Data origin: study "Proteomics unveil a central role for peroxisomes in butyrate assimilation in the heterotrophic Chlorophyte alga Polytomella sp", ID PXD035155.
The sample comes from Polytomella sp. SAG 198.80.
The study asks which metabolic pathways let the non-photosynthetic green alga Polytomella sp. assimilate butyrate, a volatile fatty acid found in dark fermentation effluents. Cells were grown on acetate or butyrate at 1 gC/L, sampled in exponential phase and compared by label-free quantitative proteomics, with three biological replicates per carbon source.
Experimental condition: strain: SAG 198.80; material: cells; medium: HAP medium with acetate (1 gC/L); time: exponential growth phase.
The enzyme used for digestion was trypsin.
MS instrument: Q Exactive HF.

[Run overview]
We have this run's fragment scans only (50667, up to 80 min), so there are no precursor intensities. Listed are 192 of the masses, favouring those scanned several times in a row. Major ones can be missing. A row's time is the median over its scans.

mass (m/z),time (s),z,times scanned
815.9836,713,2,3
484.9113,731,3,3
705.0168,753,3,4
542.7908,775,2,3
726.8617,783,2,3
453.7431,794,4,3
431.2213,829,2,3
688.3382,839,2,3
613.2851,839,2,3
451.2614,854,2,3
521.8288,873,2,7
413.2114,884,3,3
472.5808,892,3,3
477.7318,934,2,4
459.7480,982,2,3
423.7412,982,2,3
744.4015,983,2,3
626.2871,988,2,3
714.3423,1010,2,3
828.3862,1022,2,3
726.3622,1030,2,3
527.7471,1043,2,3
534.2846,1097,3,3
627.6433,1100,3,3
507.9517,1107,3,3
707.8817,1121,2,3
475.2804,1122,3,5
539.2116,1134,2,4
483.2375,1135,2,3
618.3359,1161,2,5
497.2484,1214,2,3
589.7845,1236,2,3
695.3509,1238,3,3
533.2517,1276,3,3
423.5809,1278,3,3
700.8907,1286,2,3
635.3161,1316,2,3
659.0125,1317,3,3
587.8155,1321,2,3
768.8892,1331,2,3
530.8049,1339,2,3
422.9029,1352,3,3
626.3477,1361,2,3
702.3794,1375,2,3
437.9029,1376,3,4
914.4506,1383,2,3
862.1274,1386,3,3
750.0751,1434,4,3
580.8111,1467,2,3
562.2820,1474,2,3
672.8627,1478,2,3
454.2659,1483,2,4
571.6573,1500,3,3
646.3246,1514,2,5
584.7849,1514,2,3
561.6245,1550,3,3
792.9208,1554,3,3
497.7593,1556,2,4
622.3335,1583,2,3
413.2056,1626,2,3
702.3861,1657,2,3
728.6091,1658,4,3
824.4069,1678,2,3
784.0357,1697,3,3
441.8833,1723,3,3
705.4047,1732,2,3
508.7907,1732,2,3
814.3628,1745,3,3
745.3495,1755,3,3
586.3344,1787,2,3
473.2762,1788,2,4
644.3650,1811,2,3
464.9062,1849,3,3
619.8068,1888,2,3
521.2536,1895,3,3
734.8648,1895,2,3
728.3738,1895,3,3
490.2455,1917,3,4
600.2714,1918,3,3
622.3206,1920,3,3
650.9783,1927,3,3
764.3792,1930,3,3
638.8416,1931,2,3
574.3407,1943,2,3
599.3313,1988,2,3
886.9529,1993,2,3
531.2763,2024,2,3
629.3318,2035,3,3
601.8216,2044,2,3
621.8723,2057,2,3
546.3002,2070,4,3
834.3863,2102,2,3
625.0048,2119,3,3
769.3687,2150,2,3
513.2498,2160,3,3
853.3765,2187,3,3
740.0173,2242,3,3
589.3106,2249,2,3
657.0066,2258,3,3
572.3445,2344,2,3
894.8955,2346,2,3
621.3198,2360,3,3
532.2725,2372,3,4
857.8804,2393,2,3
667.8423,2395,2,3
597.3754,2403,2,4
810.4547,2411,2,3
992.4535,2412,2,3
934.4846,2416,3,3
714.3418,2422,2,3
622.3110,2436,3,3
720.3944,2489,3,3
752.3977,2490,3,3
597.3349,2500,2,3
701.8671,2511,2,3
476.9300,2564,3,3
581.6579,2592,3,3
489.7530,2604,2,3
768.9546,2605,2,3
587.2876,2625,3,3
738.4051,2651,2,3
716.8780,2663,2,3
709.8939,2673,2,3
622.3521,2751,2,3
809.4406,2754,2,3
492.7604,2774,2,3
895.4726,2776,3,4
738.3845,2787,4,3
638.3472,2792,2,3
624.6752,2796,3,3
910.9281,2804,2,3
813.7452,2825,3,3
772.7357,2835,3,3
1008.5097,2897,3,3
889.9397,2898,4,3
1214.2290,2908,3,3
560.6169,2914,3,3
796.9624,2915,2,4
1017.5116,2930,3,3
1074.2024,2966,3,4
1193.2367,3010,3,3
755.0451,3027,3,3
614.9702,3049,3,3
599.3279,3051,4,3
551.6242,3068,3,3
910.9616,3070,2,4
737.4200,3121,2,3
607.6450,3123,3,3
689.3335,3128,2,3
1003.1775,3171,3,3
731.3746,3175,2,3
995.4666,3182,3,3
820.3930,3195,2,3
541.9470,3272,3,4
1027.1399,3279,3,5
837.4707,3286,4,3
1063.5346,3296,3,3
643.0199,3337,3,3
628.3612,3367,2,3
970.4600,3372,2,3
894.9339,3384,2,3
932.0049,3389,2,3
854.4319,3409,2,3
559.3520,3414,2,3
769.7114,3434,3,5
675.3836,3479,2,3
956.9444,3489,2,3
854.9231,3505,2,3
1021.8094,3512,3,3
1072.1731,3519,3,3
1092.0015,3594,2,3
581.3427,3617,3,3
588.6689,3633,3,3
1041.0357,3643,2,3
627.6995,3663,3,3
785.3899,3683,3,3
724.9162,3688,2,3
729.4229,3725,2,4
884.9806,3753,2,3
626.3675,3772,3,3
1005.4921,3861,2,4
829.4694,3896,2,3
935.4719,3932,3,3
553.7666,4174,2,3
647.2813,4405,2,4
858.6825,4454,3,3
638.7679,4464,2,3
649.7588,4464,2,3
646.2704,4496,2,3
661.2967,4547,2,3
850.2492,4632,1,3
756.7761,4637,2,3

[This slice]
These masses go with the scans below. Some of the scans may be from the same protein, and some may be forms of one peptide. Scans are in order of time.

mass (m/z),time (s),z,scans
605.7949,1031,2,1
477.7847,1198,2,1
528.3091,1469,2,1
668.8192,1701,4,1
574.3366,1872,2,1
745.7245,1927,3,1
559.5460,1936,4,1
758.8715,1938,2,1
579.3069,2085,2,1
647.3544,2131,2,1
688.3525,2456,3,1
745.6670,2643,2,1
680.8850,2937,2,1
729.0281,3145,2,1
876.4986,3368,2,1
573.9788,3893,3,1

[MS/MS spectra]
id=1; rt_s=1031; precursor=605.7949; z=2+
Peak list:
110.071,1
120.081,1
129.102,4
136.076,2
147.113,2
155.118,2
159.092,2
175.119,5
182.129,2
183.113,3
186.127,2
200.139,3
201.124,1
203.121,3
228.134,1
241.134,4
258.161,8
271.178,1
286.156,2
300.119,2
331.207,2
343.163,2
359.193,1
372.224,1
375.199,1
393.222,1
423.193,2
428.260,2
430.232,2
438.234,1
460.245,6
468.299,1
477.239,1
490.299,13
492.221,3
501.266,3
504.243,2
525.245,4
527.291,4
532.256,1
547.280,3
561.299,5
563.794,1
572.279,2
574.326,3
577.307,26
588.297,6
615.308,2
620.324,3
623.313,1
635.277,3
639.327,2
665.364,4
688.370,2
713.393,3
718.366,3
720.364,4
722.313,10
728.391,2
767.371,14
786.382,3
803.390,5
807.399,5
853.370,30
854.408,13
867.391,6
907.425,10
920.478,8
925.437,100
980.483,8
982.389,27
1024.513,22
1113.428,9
What each peak is:
175.119,y1
331.207,y3
460.245,y4
547.280,y5
767.371,y7
854.408,y8
925.437,y9
1024.513,y10
286.156,b2
907.425,y9-H2O
504.243,y10-NH3(2+)
258.161,a2
136.076,imm Y
159.092,imm W
Proposed peptide: WVASYGSEGVR
Probability correct: 0.99
From: Uncharacterized protein (PPAR00522_LOCUS8886, A0A7S0UV75, Polytomella parva)

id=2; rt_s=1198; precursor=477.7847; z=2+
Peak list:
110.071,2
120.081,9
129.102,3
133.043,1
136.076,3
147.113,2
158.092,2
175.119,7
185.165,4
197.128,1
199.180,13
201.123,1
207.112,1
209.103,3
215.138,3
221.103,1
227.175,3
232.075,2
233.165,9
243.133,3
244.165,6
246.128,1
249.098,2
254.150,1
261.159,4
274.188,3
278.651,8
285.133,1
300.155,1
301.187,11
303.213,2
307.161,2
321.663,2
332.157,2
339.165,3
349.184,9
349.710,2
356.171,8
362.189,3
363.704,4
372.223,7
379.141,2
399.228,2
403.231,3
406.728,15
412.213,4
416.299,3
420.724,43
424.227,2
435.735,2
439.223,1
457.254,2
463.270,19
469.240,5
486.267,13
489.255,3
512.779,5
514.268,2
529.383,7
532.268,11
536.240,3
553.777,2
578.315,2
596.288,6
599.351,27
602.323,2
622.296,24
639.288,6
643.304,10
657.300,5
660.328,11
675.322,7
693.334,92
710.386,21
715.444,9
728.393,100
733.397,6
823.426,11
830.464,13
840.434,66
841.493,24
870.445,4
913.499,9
What each peak is:
147.113,y1
244.165,y2
301.187,y3
372.223,y4
486.267,y5
599.351,y6
728.393,y7
227.175,b2
129.102,y1-H2O
469.240,y5-NH3
710.386,y7-H2O
199.180,a2
Proposed peptide: LLELNAGPK
Probability correct: 0.99
From: Coatomer alpha subunit C-terminal domain-containing protein (PPAR00522_LOCUS9745, A0A7S0UZ70, Polytomella parva)
Probably co-isolated: LVLEM[Oxidation]DGEIIKR (3+), giving y1 175.119, y2 303.213, y3 416.299, y4 529.383, b5 602.323, y6 715.444

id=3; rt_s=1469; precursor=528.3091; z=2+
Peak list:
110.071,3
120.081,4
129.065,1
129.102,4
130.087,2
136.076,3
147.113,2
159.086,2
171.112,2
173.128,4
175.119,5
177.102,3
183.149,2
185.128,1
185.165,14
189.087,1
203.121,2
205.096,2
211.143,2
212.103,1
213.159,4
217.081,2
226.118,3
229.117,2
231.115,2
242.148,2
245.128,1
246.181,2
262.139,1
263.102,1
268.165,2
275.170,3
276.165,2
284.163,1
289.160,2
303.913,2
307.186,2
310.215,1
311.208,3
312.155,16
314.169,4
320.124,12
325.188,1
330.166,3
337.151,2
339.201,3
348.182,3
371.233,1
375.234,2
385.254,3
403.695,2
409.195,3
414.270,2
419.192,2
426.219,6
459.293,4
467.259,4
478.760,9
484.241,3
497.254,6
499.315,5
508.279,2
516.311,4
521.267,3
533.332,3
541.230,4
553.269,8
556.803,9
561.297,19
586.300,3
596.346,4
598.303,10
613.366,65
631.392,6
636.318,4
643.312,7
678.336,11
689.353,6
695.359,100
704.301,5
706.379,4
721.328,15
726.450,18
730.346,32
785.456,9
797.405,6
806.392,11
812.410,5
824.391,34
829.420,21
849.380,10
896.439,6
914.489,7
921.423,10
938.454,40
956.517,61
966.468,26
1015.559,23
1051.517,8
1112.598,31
What each peak is:
147.113,y1
275.170,y2
459.293,y4
516.311,y5
613.366,y6
307.186,y6(2+)
726.450,y7
217.081,b2
330.166,b3
129.102,y1-H2O
130.087,y1-NH3
371.233,y3-NH3
312.155,b3-H2O
189.087,a2
Proposed peptide: DTILPGALQK
Probability correct: 0.99
From: K Homology domain-containing protein (PPAR00522_LOCUS13757, A0A7S0V6H5, Polytomella parva)

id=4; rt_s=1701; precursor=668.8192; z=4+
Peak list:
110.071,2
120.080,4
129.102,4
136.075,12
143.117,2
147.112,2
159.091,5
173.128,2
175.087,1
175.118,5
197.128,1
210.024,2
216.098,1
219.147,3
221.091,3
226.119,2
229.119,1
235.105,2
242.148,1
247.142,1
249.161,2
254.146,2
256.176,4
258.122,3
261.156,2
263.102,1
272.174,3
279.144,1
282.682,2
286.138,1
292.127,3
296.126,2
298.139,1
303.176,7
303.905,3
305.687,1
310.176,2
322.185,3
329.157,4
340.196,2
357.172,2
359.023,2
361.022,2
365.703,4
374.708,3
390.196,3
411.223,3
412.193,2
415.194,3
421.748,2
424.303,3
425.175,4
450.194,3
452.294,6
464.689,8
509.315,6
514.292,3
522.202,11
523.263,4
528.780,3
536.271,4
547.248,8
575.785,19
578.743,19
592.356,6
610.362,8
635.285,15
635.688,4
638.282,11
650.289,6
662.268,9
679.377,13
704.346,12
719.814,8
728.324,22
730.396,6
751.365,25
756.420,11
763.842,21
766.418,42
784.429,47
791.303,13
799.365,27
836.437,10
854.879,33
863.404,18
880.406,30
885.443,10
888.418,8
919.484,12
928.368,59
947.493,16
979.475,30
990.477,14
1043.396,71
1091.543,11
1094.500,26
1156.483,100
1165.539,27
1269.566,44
What each peak is:
175.118,y1
303.176,y3
547.248,y5
662.268,y6
791.303,y7
928.368,y8
464.689,y8(2+)
1043.396,y9
522.202,y9(2+)
1156.483,y10
578.743,y10(2+)
1269.566,y11
635.285,y11(2+)
728.324,y12(2+)
763.842,y13(2+)
799.365,y14(2+)
863.404,y15(2+)
256.176,b2
452.294,b4
509.315,b5
610.362,b6
305.687,b6(2+)
784.429,b8
947.493,b9
719.814,y12-NH3(2+)
854.879,y15-NH3(2+)
120.080,b2-NH3(2+)
592.356,b6-H2O
679.377,b7-H2O
340.196,b7-H2O(2+)
766.418,b8-H2O
424.303,a4
197.128,VP internal
229.119,LD internal
254.146,PVG internal
258.122,AW internal
292.127,YQ internal
329.157,AAW internal
450.194,SYQA internal
110.071,imm H
136.075,imm Y
159.091,imm W
Proposed peptide: RVPVGTSSYQAAWILDHEDEDGAR
Probability correct: 0.99
From: Bms1-type G domain-containing protein (PPAR00522_LOCUS6546, A0A7S0UVB9, Polytomella parva)

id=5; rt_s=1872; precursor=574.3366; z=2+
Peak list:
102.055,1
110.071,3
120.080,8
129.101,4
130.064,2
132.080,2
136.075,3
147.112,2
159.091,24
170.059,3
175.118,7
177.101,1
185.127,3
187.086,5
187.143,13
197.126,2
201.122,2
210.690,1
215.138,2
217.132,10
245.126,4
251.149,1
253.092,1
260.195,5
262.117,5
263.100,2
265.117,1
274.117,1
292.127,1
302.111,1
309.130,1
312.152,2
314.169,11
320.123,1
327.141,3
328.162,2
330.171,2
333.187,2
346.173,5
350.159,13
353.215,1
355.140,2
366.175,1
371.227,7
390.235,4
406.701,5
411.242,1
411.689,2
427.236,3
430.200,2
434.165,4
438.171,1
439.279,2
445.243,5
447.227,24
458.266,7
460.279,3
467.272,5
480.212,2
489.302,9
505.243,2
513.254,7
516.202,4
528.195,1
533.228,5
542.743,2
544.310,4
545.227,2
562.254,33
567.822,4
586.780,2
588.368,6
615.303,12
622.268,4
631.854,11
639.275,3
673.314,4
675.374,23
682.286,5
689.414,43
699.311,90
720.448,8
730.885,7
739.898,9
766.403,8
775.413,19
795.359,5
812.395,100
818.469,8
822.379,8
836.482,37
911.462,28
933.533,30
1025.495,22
What each peak is:
147.112,y1
390.235,y4
489.302,y5
588.368,y6
689.414,y7
836.482,y8
933.533,y9
467.272,y9(2+)
215.138,b2
129.101,y1-H2O
201.122,y2-NH3
818.469,y8-H2O
458.266,y9-H2O(2+)
197.126,b2-H2O
187.143,a2
328.162,PFT-H2O internal
346.173,PFT internal
371.227,TVVA internal
445.243,PFTV internal
544.310,PFTVV internal
120.080,imm F
Proposed peptide: TIPFTVVATAK
Probability correct: 0.99
From: Coatomer alpha subunit C-terminal domain-containing protein (PPAR00522_LOCUS9745, A0A7S0UZ70, Polytomella parva)

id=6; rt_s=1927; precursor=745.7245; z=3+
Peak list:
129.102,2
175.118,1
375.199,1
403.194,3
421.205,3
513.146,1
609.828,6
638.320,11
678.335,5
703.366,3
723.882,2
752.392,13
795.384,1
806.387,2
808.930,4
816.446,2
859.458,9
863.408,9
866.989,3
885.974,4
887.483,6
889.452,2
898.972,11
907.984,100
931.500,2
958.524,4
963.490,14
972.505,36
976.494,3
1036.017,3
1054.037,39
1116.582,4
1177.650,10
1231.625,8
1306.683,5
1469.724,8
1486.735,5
What each peak is:
175.118,y1
638.320,y5
963.490,y8
609.828,y10(2+)
723.882,y12(2+)
752.392,y13(2+)
808.930,y14(2+)
859.458,y15(2+)
907.984,y16(2+)
972.505,y17(2+)
1054.037,y18(2+)
421.205,b3
1116.582,b10
898.972,y16-H2O(2+)
403.194,b3-H2O
Proposed peptide: KYEPTIGVEVRPLDFTTNR
Probability correct: 0.99
From: GTP-binding nuclear protein (PPAR00522_LOCUS17399, A0A7S0VB02, Polytomella parva)

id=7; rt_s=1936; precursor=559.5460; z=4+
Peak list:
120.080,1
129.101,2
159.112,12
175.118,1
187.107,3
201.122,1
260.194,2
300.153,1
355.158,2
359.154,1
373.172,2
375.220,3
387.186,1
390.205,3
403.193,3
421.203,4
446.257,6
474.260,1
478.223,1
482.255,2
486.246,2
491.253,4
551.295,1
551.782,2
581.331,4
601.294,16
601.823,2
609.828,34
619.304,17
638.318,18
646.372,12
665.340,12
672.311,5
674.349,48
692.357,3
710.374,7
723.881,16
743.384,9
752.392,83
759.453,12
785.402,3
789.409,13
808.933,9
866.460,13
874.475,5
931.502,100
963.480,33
Same neutral mass as scan 6, at another charge and at about the same time. Shared peaks include scan 6's b3, y1, y5, y8, y10(2+), y12(2+), y13(2+) and y14(2+).
What each peak is:
175.118,y1
390.205,y3
491.253,y4
638.318,y5
963.480,y8
609.828,y10(2+)
674.349,y11(2+)
723.881,y12(2+)
752.392,y13(2+)
808.933,y14(2+)
421.203,b3
619.304,b5
789.409,b7
551.782,y9-NH3(2+)
665.340,y11-H2O(2+)
743.384,y13-H2O(2+)
403.193,b3-H2O
601.294,b5-H2O
120.080,imm F
Proposed peptide: KYEPTIGVEVRPLDFTTNR
Probability correct: 0.99
From: GTP-binding nuclear protein (PPAR00522_LOCUS17399, A0A7S0VB02, Polytomella parva)
Probably co-isolated: SVGDLSIADLK (2+), giving b2 187.107, y2 260.194, b4 359.154, y3 375.220, y4 446.257, y6 646.372, y7 759.453, y8 874.475, y9 931.502

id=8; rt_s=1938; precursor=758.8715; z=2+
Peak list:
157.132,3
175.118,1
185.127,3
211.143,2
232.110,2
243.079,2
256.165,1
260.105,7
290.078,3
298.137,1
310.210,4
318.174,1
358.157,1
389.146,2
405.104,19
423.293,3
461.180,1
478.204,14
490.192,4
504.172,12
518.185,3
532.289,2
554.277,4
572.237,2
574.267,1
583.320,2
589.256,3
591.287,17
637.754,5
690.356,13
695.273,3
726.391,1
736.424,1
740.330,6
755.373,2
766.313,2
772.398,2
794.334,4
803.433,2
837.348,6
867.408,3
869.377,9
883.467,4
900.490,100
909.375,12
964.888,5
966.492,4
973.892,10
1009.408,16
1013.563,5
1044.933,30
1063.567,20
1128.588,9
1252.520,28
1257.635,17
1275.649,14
What each peak is:
318.174,y3
478.204,y4
591.287,y5
690.356,y6
803.433,y7
900.490,y8
1013.563,y9
1257.635,y11
260.105,b2
389.146,b3
504.172,b4
461.180,y4-NH3
883.467,y8-NH3
232.110,a2
211.143,IP internal
290.078,C[Carbamidomethyl]E internal
310.210,PIV internal
358.157,EDI internal
405.104,C[Carbamidomethyl]ED internal
423.293,IPIV internal
518.185,C[Carbamidomethyl]EDI internal
583.320,PIVLC[Carbamidomethyl] internal
Proposed peptide: VC[Carbamidomethyl]EDIPIVLC[Carbamidomethyl]GNK
Probability correct: 0.99
From: GTP-binding nuclear protein (PPAR00522_LOCUS17399, A0A7S0VB02, Polytomella parva)

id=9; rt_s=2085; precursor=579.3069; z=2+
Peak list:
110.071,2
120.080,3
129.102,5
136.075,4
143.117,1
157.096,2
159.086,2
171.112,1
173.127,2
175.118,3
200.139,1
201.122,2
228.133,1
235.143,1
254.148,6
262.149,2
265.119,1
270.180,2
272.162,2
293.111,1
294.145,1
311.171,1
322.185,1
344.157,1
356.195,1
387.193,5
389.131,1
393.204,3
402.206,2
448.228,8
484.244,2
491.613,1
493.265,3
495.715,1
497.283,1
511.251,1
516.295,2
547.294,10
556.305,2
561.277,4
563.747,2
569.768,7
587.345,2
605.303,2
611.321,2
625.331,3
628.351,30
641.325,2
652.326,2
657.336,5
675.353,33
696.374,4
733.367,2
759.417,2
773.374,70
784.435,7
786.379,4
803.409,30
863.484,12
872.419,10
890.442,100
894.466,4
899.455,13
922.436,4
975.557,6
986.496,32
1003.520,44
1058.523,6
What each peak is:
175.118,y1
516.295,y4
387.193,y6(2+)
272.162,b3
773.374,b7
254.148,b3-H2O
Proposed peptide: GTILPC[Carbamidomethyl]MLPR
Probability correct: 0.90
From: hydroxymethylbilane synthase (PPAR00522_LOCUS5837, A0A7S0UVE4, Polytomella parva)

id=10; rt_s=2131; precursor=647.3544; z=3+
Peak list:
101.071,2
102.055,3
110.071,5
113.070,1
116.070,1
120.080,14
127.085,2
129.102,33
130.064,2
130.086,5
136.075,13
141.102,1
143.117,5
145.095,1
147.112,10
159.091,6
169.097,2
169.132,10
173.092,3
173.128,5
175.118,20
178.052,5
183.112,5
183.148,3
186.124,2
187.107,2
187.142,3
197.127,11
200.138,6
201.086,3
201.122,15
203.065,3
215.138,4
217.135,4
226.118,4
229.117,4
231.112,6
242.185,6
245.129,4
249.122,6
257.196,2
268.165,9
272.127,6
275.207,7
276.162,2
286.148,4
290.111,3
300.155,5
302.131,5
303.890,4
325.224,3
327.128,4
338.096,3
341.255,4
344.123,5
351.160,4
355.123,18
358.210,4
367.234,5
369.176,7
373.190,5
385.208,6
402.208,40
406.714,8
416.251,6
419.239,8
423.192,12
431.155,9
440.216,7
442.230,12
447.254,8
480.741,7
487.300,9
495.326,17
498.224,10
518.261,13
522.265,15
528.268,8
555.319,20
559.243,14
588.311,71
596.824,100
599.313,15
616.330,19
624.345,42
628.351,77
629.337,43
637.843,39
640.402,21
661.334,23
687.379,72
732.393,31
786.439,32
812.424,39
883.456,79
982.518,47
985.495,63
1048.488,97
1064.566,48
What each peak is:
175.118,y1
416.251,y3
487.300,y4
616.330,y5
687.379,y6
786.439,y7
629.337,y12(2+)
812.424,b7
406.714,b7(2+)
883.456,b8
442.230,b8(2+)
982.518,b9
286.148,y2-NH3
599.313,y5-NH3
300.155,y5-NH3(2+)
385.208,y7-NH3(2+)
120.080,b2-NH3(2+)
101.071,imm Q
102.055,imm E
Proposed peptide: RVIGQEEAVTAVAEAIQR
Probability correct: 0.98
From: AAA+ ATPase domain-containing protein (PPAR00522_LOCUS20848, A0A7S0YW06, Polytomella parva)

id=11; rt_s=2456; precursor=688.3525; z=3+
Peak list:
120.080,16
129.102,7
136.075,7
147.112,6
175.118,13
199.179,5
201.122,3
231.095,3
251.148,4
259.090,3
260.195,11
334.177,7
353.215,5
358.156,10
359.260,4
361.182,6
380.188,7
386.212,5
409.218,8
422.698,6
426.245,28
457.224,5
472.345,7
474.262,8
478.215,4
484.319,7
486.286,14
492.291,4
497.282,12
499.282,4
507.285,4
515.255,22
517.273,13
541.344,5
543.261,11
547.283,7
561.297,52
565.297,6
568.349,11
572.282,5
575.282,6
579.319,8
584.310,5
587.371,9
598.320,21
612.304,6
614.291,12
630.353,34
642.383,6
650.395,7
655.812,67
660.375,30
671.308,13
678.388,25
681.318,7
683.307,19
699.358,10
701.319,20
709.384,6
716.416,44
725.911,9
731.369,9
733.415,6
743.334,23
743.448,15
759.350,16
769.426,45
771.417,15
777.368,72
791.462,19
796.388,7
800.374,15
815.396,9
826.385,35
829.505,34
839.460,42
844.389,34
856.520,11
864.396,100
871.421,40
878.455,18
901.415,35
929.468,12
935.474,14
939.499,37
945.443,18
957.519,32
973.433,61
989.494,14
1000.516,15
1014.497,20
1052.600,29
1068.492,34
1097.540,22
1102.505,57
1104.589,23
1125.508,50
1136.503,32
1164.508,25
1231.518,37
What each peak is: -
Proposed peptide: no confident match

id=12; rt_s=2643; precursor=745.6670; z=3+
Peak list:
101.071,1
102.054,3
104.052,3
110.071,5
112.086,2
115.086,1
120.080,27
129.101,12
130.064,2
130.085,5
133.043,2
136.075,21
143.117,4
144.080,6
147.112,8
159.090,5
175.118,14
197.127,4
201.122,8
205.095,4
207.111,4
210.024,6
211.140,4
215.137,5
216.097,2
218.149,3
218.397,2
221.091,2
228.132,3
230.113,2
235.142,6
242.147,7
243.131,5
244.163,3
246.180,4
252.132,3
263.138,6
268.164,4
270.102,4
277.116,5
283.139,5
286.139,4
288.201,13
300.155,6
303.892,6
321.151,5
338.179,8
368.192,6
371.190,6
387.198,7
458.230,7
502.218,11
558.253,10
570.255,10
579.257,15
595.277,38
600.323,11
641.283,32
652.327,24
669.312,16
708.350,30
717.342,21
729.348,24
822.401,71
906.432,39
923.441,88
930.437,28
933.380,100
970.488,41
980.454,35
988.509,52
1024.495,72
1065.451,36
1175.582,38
What each peak is:
175.118,y1
338.179,y2
595.277,y4
822.401,y6
923.441,y7
1024.495,y8
641.283,b7
933.380,b9
321.151,y2-NH3
228.132,a3
216.097,TN internal
242.147,IQ internal
368.192,PAQA internal
371.190,IQE internal
101.071,imm Q
102.054,imm E
104.052,imm M
112.086,imm R-NH3
120.080,imm F
136.075,imm Y
Proposed peptide: SPAQADAYEMFTTNIQEYR
Probability correct: 0.99
From: SUMO-conjugating enzyme UBC9 (PPAR00522_LOCUS6201, A0A7S0UUN9, Polytomella parva)

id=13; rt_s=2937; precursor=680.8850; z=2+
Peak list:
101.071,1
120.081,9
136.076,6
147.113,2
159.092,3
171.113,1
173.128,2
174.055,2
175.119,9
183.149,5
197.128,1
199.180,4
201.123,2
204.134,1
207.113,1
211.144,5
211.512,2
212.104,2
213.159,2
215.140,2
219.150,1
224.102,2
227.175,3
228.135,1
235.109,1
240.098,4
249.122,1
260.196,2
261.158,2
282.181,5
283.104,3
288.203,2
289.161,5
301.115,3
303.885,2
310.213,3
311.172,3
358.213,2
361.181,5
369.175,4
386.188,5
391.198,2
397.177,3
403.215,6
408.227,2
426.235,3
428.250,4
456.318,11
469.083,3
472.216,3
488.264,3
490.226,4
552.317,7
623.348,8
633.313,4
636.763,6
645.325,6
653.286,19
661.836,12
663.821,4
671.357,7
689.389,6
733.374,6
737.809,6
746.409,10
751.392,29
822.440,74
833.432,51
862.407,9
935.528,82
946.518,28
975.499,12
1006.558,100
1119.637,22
What each peak is:
175.119,y1
552.317,y4
623.348,y5
822.440,y7
935.528,y8
1006.558,y9
1119.637,y10
426.235,b5
403.215,y7-NH3(2+)
224.102,b3-H2O
408.227,b5-H2O
183.149,PL-CO internal
197.128,LT-H2O internal
207.113,AY-CO internal
211.144,PL internal
215.140,LT internal
235.109,AY internal
282.181,PLA internal
101.071,imm Q
136.076,imm Y
Proposed peptide: GSPLALAQAYLTR
Probability correct: 0.99
From: hydroxymethylbilane synthase (PPAR00522_LOCUS5837, A0A7S0UVE4, Polytomella parva)

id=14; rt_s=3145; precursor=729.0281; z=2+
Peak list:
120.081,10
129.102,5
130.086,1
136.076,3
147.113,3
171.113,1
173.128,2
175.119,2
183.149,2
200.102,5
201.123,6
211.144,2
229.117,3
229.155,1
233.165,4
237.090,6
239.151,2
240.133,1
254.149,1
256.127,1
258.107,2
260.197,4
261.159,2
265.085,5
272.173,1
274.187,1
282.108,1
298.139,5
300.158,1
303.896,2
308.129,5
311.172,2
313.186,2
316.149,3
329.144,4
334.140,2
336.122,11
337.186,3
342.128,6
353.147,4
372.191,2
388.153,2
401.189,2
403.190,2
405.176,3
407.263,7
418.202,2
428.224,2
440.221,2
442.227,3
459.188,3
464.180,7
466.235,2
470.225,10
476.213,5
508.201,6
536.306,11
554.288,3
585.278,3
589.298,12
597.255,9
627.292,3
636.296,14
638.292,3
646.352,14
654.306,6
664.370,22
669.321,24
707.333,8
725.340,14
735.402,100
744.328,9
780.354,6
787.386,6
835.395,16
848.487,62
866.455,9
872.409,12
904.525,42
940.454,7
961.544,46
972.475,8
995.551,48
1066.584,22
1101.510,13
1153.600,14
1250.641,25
What each peak is: -
Proposed peptide: unassigned

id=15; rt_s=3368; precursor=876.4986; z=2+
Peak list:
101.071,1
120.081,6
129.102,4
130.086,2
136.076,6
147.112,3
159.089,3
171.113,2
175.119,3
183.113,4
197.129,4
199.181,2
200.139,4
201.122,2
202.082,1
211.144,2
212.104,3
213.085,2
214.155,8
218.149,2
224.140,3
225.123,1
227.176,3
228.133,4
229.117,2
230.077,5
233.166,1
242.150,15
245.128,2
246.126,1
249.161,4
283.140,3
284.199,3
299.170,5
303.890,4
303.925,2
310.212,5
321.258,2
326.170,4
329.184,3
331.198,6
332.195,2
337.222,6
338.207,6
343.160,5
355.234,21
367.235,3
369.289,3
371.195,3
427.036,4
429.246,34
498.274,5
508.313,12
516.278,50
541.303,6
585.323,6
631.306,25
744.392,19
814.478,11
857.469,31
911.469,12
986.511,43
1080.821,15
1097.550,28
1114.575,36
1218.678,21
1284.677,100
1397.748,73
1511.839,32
What each peak is:
147.112,y1
218.149,y2
332.195,y3
429.246,y4
516.278,y5
631.306,y6
744.392,y7
857.469,y8
986.511,y9
1114.575,y10
1284.677,y12
1397.748,y13
242.150,b2
355.234,b3
129.102,y1-H2O
130.086,y1-NH3
200.139,y2-H2O
201.122,y2-NH3
498.274,y5-H2O
1097.550,y10-NH3
224.140,b2-H2O
225.123,b2-NH3
337.222,b3-H2O
338.207,b3-NH3
508.313,b5-NH3
101.071,a1
214.155,a2
171.113,LG internal
199.181,LL-CO internal
212.104,PN internal
227.176,LL internal
229.117,LD internal
283.140,PNA internal
284.199,LLG internal
299.170,GIQ internal
371.195,IQE internal
Proposed peptide: QLLLGIQELLDSPNAK
Probability correct: 0.99
From: SUMO-conjugating enzyme UBC9 (PPAR00522_LOCUS6201, A0A7S0UUN9, Polytomella parva)

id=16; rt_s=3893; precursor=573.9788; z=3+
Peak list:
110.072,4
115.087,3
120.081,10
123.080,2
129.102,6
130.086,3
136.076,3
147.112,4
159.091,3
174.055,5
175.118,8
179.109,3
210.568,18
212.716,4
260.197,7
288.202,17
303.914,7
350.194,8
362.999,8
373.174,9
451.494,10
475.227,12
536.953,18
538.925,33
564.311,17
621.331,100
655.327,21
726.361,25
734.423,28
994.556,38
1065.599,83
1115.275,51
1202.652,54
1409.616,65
What each peak is:
175.118,y1
288.202,y2
564.311,y4
621.331,y5
734.423,y6
994.556,y8
1065.599,y9
1202.652,y10
655.327,b6
726.361,b7
115.087,a2
110.072,imm H
120.081,imm F
Proposed peptide: AADFIHAFLLGFEIR
Probability correct: 0.99
From: K Homology domain-containing protein (PPAR00522_LOCUS13757, A0A7S0V6H5, Polytomella parva)

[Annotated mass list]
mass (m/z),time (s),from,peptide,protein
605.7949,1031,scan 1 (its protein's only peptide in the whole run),WVASYGSEGVR,Uncharacterized protein (A0A7S0UV75) (rests on one peptide)
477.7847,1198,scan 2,LLELNAGPK,Coatomer alpha subunit C-terminal domain-containing protein (A0A7S0UZ70)
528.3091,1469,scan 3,DTILPGALQK,K Homology domain-containing protein (A0A7S0V6H5)
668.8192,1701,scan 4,RVPVGTSSYQAAWILDHEDEDGAR,Bms1-type G domain-containing protein (A0A7S0UVB9)
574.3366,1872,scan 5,TIPFTVVATAK,Coatomer alpha subunit C-terminal domain-containing protein (A0A7S0UZ70)
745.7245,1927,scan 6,KYEPTIGVEVRPLDFTTNR,GTP-binding nuclear protein (A0A7S0VB02)
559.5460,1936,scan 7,KYEPTIGVEVRPLDFTTNR,GTP-binding nuclear protein (A0A7S0VB02)
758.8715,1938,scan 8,VC[Carbamidomethyl]EDIPIVLC[Carbamidomethyl]GNK,GTP-binding nuclear protein (A0A7S0VB02)
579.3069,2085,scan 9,GTILPC[Carbamidomethyl]MLPR,hydroxymethylbilane synthase (A0A7S0UVE4)
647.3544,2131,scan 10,RVIGQEEAVTAVAEAIQR,AAA+ ATPase domain-containing protein (A0A7S0YW06)
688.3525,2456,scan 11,no label,-
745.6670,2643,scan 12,SPAQADAYEMFTTNIQEYR,SUMO-conjugating enzyme UBC9 (A0A7S0UUN9)
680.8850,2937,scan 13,GSPLALAQAYLTR,hydroxymethylbilane synthase (A0A7S0UVE4)
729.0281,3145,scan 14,no label,-
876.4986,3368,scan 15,QLLLGIQELLDSPNAK,SUMO-conjugating enzyme UBC9 (A0A7S0UUN9)
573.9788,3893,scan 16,AADFIHAFLLGFEIR,K Homology domain-containing protein (A0A7S0V6H5)

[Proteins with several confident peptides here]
- Scans 2 and 5: 2 peptides of Coatomer alpha subunit C-terminal domain-containing protein (PPAR00522_LOCUS9745, A0A7S0UZ70, Polytomella parva). These scans cover residues 111-121 and 204-212 of its 308 residues.
- Scans 3 and 16: 2 peptides of K Homology domain-containing protein (PPAR00522_LOCUS13757, A0A7S0V6H5, Polytomella parva). These scans cover residues 93-117 of its 217 residues.
- Scans 6, 7 and 8: 2 peptides of GTP-binding nuclear protein (PPAR00522_LOCUS17399, A0A7S0VB02, Polytomella parva). These scans cover residues 42-60 and 115-127 of its 223 residues.
- Scans 9 and 13: 2 peptides of hydroxymethylbilane synthase (PPAR00522_LOCUS5837, A0A7S0UVE4, Polytomella parva). These scans cover residues 57-69 and 141-150 of its 365 residues.
- Scans 12 and 15: 2 peptides of SUMO-conjugating enzyme UBC9 (PPAR00522_LOCUS6201, A0A7S0UUN9, Polytomella parva). These scans cover residues 111-145 of its 159 residues.